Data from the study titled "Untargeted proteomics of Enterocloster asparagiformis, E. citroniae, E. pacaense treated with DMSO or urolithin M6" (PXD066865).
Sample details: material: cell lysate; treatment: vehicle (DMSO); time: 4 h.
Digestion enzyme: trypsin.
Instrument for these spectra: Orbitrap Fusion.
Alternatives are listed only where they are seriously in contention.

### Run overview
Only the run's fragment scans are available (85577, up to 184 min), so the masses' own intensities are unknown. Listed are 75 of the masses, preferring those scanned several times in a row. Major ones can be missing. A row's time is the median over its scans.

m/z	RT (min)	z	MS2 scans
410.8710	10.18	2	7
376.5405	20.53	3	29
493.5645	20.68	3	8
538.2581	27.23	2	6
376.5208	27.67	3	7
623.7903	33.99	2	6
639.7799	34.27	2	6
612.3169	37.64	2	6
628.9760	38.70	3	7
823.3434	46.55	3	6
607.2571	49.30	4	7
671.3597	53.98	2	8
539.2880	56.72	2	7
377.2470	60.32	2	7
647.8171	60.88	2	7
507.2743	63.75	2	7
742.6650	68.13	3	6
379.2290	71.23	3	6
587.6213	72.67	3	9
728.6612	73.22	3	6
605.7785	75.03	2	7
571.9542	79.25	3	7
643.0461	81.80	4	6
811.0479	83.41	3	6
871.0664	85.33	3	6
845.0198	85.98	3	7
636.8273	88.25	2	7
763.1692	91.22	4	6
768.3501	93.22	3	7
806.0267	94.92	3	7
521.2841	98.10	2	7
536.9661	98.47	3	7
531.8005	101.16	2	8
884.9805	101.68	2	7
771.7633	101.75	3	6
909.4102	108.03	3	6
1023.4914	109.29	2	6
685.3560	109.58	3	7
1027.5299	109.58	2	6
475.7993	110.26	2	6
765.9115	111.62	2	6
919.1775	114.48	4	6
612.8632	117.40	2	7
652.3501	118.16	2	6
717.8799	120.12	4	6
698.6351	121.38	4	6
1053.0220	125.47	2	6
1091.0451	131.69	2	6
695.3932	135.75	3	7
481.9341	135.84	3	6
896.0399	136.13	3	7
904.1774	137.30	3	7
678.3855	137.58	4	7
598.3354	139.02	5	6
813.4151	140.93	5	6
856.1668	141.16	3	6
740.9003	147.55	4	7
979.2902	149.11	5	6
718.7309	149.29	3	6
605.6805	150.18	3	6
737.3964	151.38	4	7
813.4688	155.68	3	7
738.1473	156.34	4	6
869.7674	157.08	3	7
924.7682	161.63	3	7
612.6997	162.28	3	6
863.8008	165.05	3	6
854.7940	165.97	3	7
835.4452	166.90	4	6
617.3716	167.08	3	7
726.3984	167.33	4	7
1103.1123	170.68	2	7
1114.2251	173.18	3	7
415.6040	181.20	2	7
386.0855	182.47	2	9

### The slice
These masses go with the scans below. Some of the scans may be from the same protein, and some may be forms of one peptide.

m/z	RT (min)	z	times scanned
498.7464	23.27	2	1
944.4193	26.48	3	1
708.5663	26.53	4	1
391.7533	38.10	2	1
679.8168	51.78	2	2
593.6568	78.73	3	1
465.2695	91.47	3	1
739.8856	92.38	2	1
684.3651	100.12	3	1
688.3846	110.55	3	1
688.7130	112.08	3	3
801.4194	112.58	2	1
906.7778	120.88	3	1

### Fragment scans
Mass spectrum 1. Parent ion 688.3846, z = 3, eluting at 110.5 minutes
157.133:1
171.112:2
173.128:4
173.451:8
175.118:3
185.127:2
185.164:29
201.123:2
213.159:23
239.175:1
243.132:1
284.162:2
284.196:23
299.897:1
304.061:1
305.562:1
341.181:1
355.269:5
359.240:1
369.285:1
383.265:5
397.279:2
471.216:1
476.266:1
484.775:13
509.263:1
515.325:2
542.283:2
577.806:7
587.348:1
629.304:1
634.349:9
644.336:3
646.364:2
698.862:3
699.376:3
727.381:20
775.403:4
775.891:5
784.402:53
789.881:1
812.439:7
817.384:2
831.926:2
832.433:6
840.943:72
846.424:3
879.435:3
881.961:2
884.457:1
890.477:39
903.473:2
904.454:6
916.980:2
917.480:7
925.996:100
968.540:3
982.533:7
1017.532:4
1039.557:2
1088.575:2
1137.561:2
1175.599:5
Best candidate: VLAVLNGELADRPPVSAWR (almost certain)
Fragment matches: y17++ 925.996, y15++ 840.943, y14++ 784.402, y16++ 890.477, a2 185.164, b3 284.196, b2 213.159, y13++ 727.381, y8++ 484.775, y11++ 634.349, y10++ 577.806, y7 812.439, y18++ 982.533, y17-NH3++ 917.480, y15-NH3++ 832.433, y14-NH3++ 775.891, a4 355.269, b4 383.265, y1 175.118, y8 968.540, y12++ 698.862, int. AV 171.112, y9++ 542.283, int. LA 185.127, int. LAVL 397.279, y16-NH3++ 881.961, int. PVS 284.162, int. LA-CO 157.133, int. EL 243.132

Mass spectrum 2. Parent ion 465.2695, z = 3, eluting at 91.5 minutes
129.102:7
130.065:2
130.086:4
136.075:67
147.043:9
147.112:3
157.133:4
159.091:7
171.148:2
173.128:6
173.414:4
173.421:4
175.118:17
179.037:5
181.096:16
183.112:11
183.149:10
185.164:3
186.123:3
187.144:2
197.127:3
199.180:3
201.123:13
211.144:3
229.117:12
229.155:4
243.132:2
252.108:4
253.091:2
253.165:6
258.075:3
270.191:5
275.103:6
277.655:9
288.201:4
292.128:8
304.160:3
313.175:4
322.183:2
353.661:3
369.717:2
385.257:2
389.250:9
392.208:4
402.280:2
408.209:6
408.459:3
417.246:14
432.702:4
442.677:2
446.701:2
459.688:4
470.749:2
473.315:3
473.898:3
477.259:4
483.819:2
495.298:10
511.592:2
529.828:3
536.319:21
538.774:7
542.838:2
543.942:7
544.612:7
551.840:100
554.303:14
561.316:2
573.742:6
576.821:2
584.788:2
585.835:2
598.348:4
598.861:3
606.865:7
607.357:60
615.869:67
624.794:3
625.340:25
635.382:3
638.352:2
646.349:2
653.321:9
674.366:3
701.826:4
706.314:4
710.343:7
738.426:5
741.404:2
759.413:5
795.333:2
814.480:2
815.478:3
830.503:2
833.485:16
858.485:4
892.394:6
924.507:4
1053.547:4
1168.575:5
Best candidate: YQIRPTVFTLR (almost certain)
Fragment matches: y9++ 551.840, Y immonium 136.075, y10++ 615.869, y10-NH3++ 607.357, y4 536.319, y1 175.118, y7 833.485, y7++ 417.246, int. TV 201.123, int. TV-H2O 183.112, y8++ 495.298, y3 389.250, b2 292.128, y10-H2O++ 606.865, b2-NH3 275.103, int. TV-CO 173.128, b6 759.413, y2-H2O 270.191, y2 288.201, b7 858.485, y5 635.382, y7-H2O 815.478, y3-H2O++ 186.123, b6-H2O 741.404, y9-H2O++ 542.838, b4 561.316
Probable co-eluting peptide: LDPINHDEWIAHIER (4+, m/z 465.24): b2 229.117, y2 304.160, y4 554.303, y5 625.340, y6 738.426, y7 924.507, y8 1053.547, y9 1168.575

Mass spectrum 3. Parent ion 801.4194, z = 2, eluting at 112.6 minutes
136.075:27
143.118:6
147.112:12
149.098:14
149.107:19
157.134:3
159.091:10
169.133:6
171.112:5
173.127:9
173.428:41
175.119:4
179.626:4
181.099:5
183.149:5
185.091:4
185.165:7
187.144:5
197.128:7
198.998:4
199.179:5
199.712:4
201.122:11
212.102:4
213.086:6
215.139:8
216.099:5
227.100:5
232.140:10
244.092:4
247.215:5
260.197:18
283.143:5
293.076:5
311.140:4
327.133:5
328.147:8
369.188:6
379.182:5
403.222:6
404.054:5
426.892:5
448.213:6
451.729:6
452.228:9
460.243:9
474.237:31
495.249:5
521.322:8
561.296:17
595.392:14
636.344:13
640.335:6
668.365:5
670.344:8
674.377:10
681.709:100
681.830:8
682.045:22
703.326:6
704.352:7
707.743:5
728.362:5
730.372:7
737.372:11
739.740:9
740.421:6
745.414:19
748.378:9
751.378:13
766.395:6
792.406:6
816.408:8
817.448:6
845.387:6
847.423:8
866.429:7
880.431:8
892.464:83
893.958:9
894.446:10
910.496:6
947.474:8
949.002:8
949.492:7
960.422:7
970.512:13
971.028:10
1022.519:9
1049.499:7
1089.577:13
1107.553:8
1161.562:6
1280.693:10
Best candidate: not identified

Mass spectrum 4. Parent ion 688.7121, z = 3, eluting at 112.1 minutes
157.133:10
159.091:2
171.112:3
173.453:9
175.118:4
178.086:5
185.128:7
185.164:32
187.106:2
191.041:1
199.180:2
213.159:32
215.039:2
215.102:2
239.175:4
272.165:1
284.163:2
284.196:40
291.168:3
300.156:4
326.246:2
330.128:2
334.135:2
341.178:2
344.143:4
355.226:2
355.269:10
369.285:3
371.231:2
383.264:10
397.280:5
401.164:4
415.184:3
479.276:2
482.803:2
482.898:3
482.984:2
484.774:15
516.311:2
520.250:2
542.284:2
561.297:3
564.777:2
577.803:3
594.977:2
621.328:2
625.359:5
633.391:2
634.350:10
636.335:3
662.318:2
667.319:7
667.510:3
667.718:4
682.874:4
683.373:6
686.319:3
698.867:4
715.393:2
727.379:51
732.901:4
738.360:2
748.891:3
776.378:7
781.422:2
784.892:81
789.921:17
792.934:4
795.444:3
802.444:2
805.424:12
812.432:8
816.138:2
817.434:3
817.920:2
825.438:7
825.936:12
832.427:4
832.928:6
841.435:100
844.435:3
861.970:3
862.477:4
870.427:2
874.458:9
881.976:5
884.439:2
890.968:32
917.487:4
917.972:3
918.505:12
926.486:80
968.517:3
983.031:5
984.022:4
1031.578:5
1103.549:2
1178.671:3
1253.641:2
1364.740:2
Against scan 1, this peptide measures about 0.98 Da heavier. Recurring here: that scan's y1, y7, y8++, y9++, y10++, y11++, y12++ and y13++. Shifted by that mass, divided by the ion's charge: scan 1's y14++ to 784.892, y15++ to 841.435, y16++ to 890.968, y17++ to 926.486, y18++ to 983.031.
Best candidate: VLAVLN(+0.98)GELADRPPVSAWR (almost certain)
Fragment matches: y15++ 841.435, y14++ 784.892, y17++ 926.486, y13++ 727.379, b3 284.196, a2 185.164, b2 213.159, y16++ 890.968, y8++ 484.774, int. LA-CO 157.133, b4 383.264, y11++ 634.350, a4 355.269, y7 812.432, int. LA 185.128, y14-NH3++ 776.378, y15-NH3++ 832.928, y18++ 983.031, int. LAVL 397.280, y15-H2O++ 832.427, y1 175.118, int. GEL 300.156, y12++ 698.867, y17-H2O++ 917.487, int. LN(+0.98)GE 415.184, y17-NH3++ 917.972, int. AV 171.112, y10++ 577.803, int. VS 187.106, y9++ 542.284, y6 715.393, W immonium 159.091

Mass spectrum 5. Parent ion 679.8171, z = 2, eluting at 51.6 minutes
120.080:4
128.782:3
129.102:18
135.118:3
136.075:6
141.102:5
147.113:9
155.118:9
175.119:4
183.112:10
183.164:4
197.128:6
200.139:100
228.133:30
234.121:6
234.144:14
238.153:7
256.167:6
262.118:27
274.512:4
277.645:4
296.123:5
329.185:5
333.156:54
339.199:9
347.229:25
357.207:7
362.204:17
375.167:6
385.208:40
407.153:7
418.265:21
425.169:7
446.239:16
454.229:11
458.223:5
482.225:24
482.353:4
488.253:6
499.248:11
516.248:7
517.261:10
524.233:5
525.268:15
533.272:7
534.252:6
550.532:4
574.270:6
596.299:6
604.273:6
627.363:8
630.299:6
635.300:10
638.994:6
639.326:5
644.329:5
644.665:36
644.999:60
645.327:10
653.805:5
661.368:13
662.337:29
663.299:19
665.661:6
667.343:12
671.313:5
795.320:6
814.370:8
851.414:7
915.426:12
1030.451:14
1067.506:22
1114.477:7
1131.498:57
Best candidate: NITDTM(+15.99)AAYSQK (almost certain)
Fragment matches: a2 200.139, y10 1131.498, b2 228.133, y10-CH4SO 1067.506, y1-H2O 129.102, y3 362.204, y4 525.268, y9 1030.451, y8 915.426, y6 667.343, y1 147.113, y7 814.370, y10-NH3 1114.477, y5 596.299, Y immonium 136.075, parent-NH3++ 671.313, b3 329.185, y8++ 458.223

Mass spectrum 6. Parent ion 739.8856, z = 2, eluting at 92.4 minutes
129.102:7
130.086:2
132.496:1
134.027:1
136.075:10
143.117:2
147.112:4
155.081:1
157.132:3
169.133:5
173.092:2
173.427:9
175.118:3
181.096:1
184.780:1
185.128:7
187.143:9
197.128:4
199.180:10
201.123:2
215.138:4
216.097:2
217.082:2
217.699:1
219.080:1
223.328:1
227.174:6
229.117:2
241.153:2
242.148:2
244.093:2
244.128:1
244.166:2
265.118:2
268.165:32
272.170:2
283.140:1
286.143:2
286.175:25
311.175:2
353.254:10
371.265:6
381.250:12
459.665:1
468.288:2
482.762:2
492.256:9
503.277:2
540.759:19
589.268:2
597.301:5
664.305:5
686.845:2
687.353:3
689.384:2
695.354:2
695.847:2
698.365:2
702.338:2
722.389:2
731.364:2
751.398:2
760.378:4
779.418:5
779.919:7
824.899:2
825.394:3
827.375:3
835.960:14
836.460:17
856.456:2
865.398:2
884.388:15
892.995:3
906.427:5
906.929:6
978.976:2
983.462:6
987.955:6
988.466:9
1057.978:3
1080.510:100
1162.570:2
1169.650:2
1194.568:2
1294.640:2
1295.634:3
Best candidate: IATIPVGYGDGYPR (almost certain)
Fragment matches: y10 1080.510, b3-H2O 268.165, b3 286.175, y10++ 540.759, y8 884.388, b4-H2O 381.250, Y immonium 136.075, y4 492.256, int. TI-CO 187.143, b2 185.128, y9 983.462, y11++ 597.301, int. PV-CO 169.133, y6 664.305, int. PV 197.128, int. TI 215.138, y1 175.118, y12 isotope 1295.634, a2 157.132, y7 827.375, y2 272.170, y12 1294.640, int. AT 173.092, y5-H2O 589.268, int. AT-H2O 155.081

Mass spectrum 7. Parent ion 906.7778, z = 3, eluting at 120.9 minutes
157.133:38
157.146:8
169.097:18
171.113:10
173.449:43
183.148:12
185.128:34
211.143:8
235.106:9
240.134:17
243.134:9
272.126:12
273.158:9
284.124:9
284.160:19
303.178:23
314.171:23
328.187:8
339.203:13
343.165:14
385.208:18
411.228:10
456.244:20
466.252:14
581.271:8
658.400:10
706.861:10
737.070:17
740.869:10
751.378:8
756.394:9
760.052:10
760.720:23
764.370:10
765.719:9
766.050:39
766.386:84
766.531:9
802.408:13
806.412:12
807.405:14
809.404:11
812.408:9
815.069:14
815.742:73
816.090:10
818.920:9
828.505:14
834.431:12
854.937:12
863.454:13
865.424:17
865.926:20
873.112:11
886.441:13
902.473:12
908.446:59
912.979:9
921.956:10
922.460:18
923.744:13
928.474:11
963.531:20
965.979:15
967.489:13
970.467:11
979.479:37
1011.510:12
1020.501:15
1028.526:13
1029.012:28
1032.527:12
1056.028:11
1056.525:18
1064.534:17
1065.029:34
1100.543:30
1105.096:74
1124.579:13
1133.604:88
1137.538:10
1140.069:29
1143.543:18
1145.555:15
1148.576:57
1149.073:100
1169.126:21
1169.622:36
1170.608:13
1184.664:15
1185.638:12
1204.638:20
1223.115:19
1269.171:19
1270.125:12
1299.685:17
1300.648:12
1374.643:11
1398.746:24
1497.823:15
Best candidate: not identified

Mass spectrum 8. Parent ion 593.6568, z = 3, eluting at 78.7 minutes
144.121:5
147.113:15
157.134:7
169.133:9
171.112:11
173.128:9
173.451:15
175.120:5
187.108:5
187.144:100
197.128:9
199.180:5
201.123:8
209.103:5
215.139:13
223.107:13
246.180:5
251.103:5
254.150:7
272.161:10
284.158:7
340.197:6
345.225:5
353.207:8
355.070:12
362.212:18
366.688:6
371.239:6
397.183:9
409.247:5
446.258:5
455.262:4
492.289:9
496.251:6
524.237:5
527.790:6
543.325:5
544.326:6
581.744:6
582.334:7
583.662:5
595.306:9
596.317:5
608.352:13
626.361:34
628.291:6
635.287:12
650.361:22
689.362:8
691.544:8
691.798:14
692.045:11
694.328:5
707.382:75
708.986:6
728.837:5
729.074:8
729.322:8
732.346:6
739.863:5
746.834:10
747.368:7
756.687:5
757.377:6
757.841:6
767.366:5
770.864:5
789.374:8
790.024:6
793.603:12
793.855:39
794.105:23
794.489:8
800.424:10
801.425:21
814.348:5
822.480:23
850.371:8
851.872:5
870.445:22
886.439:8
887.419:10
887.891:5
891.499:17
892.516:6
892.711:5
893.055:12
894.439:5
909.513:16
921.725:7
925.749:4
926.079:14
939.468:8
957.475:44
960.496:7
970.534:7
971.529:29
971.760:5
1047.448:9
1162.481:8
Best candidate: TIRPGTPVSYGGTFVAR (almost certain)
Fragment matches: a2 187.144, y7 707.382, y9 957.475, b6 626.361, b8 822.480, y6 650.361, y8 870.445, b7++ 362.212, b9-H2O 891.499, b9 909.513, b2 215.139, b6-H2O 608.352, int. SY-CO 223.107, int. VA 171.112, y4 492.289, b2-H2O 197.128, y9-H2O 939.468, a8 794.489, b7-H2O++ 353.207, int. PVS 284.158, b10-H2O++ 527.790, b3 371.239, y1 175.120, b9-H2O++ 446.258, int. VS 187.108, y3 345.225, int. SY 251.103, b9++ 455.262

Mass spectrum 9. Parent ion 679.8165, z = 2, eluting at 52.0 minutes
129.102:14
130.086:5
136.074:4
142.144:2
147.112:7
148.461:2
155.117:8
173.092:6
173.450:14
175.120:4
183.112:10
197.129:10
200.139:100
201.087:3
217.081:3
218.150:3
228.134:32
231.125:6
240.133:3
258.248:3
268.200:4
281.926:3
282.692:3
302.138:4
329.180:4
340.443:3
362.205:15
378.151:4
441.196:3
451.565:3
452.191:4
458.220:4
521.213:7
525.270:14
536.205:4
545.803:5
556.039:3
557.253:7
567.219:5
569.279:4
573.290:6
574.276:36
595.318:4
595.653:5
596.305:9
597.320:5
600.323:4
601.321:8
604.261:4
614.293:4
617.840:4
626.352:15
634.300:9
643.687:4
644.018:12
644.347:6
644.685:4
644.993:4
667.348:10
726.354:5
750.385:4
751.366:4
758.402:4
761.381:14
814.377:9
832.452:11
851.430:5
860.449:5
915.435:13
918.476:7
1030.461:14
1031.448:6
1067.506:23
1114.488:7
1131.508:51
The same precursor as scan 5 and at about the same time. Recurring here: that scan's y4, y5, y6, y7, y8, y8++, y9 and y10.
Best candidate: NITDTM(+15.99)AAYSQK (almost certain)
Fragment matches: a2 200.139, y10 1131.508, b2 228.134, y10-CH4SO 1067.506, y3 362.205, y1-H2O 129.102, y9 1030.461, y4 525.270, y8 915.435, y6 667.348, y7 814.377, y5 596.305, y10-NH3 1114.488, y1 147.112, y10-H2O++ 557.253, y1-NH3 130.086, y8-CH4SO 851.430, y7-CH4SO 750.385, Y immonium 136.074, b3 329.180, y11-NH3++ 614.293, y8++ 458.220, int. TD 217.081

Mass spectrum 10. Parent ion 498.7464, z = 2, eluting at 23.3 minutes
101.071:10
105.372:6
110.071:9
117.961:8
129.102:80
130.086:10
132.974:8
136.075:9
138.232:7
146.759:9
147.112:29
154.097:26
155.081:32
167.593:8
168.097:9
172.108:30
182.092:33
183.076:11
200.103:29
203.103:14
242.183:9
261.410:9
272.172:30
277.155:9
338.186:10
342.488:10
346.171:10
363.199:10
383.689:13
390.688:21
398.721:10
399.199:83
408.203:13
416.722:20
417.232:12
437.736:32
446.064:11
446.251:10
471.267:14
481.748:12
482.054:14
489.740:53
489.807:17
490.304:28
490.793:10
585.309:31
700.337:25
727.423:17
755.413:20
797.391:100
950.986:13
Best candidate: QAPDNAQPR (highly likely)
Fragment matches: y7 797.391, y7++ 399.199, parent-H2O++ 489.740, b2-H2O 182.092, y5 585.309, a2 172.108, y2 272.172, b2 200.103, y6 700.337, y7-NH3++ 390.688, y4 471.267, b2-NH3 183.076, a1 101.071

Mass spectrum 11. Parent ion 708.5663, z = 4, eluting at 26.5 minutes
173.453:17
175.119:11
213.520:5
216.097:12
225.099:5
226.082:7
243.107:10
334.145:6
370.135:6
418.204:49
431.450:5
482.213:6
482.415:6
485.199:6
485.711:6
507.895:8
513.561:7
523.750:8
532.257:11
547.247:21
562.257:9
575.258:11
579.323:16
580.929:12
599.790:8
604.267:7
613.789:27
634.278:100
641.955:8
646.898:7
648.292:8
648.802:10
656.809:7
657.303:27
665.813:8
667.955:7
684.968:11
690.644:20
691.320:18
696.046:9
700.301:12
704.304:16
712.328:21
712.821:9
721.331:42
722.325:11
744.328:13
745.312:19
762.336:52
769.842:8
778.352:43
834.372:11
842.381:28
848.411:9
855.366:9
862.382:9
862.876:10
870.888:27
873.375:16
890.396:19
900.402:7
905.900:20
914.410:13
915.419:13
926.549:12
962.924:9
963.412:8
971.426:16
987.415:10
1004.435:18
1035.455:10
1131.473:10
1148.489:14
Best candidate: SQQNRPHTNYSQNQGSNQQSEGGER (almost certain)
Fragment matches: y6 634.278, y7 762.336, y4 418.204, b13++ 778.352, b12++ 721.331, b14++ 842.381, b15++ 870.888, b11++ 657.303, b10++ 613.789, b12-H2O++ 712.328, y5 547.247, b16-NH3++ 905.900, b18+++ 690.644, y7-NH3 745.312, y8 890.396, y9 1004.435, b17++ 971.426, parent-NH3++++ 704.304, y8-NH3 873.375, y11 1148.489, y7-H2O 744.328, b16++ 914.410, b2 216.097, int. PHTNYS 700.301, b15+++ 580.929, y1 175.119, b9++ 532.257, y11-NH3 1131.473, b15-NH3++ isotope 862.876, int. QN 243.107, y9-NH3 987.415, b18++ 1035.455, b7 848.411, b17-NH3++ 962.924, b15-NH3++ 862.382, b12-NH3++ 712.821, b13-NH3++ 769.842, b11-H2O++ 648.292

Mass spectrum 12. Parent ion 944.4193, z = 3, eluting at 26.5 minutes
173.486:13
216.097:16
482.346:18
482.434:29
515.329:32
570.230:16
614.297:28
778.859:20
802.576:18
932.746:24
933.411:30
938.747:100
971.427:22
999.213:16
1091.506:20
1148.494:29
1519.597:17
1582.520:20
Same neutral mass as scan 11, at another charge and at about the same time. The peaks in common include that scan's b2, b17++ and y11.
Best candidate: SQQNRPHTNYSQNQGSNQQSEGGER (about even)
Fragment matches: parent-NH3+++ 938.747, y11 1148.494, b5 614.297, b17++ 971.427, b2 216.097

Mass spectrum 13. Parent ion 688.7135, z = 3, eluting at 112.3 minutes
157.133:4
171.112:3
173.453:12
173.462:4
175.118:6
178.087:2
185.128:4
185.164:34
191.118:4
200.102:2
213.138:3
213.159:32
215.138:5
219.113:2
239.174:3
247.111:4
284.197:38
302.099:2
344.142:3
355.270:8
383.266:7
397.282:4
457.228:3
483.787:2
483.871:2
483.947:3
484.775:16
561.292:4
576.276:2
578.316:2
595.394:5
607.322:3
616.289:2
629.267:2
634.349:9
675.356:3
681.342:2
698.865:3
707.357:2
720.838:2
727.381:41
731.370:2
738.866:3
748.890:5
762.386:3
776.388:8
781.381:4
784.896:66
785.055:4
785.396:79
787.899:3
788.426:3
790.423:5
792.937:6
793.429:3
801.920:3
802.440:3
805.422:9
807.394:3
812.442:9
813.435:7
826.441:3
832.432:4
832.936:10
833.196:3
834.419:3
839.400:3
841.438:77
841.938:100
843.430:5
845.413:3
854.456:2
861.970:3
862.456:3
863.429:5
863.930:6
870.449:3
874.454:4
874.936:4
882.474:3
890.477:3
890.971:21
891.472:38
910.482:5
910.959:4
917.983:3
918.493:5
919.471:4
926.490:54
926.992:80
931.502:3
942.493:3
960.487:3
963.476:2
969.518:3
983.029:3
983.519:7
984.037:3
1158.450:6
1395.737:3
The same precursor as scan 4 and at about the same time. Shared peaks include that scan's y11++, y12++, y13++, y14++, y15++, y16++, y17++ and y18++.
Best candidate: VLAVLN(+0.98)GELADRPPVSAWR (almost certain)
Fragment matches: y15++ isotope 841.938, y17++ isotope 926.992, y14++ isotope 785.396, y15++ 841.438, y14++ 784.896, y17++ 926.490, y13++ 727.381, b3 284.197, y16++ isotope 891.472, a2 185.164, b2 213.159, y16++ 890.971, y8++ 484.775, y7 812.442, y11++ 634.349, y14-NH3++ 776.388, a4 355.270, b4 383.266, y1 175.118, y17-NH3++ isotope 918.493, y15-H2O++ 832.432, int. LA 185.128, int. LA-CO 157.133, int. LAVL 397.282, y12++ 698.865, int. AV 171.112, y18++ 983.029, y17-NH3++ 917.983, int. N(+0.98)GE 302.099

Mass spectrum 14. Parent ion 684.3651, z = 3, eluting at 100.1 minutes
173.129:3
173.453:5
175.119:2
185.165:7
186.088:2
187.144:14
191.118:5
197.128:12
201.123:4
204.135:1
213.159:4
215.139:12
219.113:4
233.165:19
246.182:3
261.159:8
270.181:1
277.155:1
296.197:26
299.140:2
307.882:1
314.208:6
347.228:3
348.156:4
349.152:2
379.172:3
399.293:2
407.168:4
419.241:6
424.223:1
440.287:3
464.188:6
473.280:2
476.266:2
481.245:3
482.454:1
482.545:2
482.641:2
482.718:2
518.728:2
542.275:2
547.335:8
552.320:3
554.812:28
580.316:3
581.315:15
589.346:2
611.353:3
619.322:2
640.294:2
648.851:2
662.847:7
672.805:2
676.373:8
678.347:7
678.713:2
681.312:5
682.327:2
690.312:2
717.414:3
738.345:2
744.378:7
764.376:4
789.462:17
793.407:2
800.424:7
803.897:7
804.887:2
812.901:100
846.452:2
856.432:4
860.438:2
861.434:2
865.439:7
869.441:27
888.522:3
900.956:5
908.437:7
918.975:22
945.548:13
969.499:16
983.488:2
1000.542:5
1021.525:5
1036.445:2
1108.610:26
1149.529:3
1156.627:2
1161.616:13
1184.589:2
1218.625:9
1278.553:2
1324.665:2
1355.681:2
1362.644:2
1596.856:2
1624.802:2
Best candidate: ITVLPGDHGPFAEQIETVK (almost certain)
Fragment matches: y15++ 812.901, y16++ 869.441, b3-H2O 296.197, y17++ 918.975, y18++ 969.499, y10++ 581.315, a2 187.144, y10 1161.616, b2-H2O 197.128, b2 215.139, y11 1218.625, int. VL-CO 185.165, y15-H2O++ 803.897, y12++ 678.347, int. PGDHG 464.188, b3 314.208, int. FA-CO 191.118, int. PGDH 407.168, int. TV 201.123, int. FA 219.113, y14++ 764.376, int. VL 213.159, int. FAE 348.156, y3 347.228, int. TV-CO 173.129, y2 246.182, y6 717.414, y4 476.266, y7 846.452, y16-H2O++ 860.438, y12 1355.681, y5 589.346, y15 1624.802
Probable co-eluting peptide: FIYGVLEKPFR (2+, m/z 684.89): y1 175.119, b2 261.159, y3 419.241, b3 424.223, b4 481.245, y4 547.335, b5 580.316, y5 676.373, y6 789.462, y8 945.548, y9 1108.610

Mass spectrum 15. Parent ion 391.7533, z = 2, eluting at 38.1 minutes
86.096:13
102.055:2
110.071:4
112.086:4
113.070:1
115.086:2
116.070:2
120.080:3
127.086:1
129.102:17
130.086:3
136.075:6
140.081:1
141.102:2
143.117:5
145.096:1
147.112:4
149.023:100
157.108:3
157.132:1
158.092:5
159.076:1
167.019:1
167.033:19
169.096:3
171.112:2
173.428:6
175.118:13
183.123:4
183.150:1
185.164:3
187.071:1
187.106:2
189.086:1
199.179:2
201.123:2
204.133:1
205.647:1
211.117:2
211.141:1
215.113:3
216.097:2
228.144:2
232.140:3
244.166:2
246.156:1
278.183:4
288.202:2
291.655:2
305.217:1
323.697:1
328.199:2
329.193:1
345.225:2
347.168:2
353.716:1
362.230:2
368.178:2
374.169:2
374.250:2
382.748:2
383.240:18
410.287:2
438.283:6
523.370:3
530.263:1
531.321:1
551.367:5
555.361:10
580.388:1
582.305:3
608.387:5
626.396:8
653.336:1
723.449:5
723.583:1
Best candidate: RAPILGR (almost certain)
Fragment matches: parent-NH3++ 383.240, y1 175.118, L/I immonium 86.096, y5 555.361, y6 626.396, b4 438.283, b6 608.387, y1-NH3 158.092, b5 551.367, R-NH3 immonium 112.086, y5++ 278.183, y2-NH3 215.113, y1-H2O 157.108, y2 232.140, a5 523.370, b2-NH3 211.117, y3-NH3 328.199, y3 345.225, b2 228.144, parent-H2O++ 382.748, a4 410.287, a6 580.388

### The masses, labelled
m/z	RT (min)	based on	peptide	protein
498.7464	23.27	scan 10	QAPDNAQPR	rho
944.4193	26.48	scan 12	SQQNRPHTNYSQNQGSNQQSEGGER (uncertain)	rho, if the peptide is right
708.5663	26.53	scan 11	SQQNRPHTNYSQNQGSNQQSEGGER	rho
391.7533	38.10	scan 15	RAPILGR	alr
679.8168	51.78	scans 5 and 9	NITDTM(+15.99)AAYSQK	Uroporphyrinogen decarboxylase (A0A3E2V982)
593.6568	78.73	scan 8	TIRPGTPVSYGGTFVAR	alr
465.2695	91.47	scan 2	YQIRPTVFTLR	alr
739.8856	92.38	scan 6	IATIPVGYGDGYPR	alr
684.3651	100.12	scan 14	ITVLPGDHGPFAEQIETVK	Uroporphyrinogen decarboxylase (A0A3E2V982)
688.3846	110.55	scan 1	VLAVLNGELADRPPVSAWR	Uroporphyrinogen decarboxylase (A0A3E2V982)
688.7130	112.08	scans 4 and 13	VLAVLN(+0.98)GELADRPPVSAWR	Uroporphyrinogen decarboxylase (A0A3E2V982)
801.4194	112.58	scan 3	unassigned	-
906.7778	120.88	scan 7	unassigned	-

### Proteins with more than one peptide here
- Scans 1, 4, 5, 9, 13 and 14: 3 peptides of Uroporphyrinogen decarboxylase (ABID13_003706, A0A3E2V982, Enterocloster citroniae). These scans cover residues 8-26, 98-116 and 177-188 of its 341 residues.
- Scans 2, 6, 8 and 15: 4 peptides of Alanine racemase (alr, C0DC26, [Clostridium] asparagiforme). These scans cover residues 32-42, 193-209, 214-227 and 241-247 of its 331 residues.
- Scans 10 and 11: 2 peptides of Transcription termination factor Rho (rho, A0ABV1D0Q7, Enterocloster hominis). These scans cover residues 59-67 and 163-187 of its 593 residues. Scan 12 may belong here too.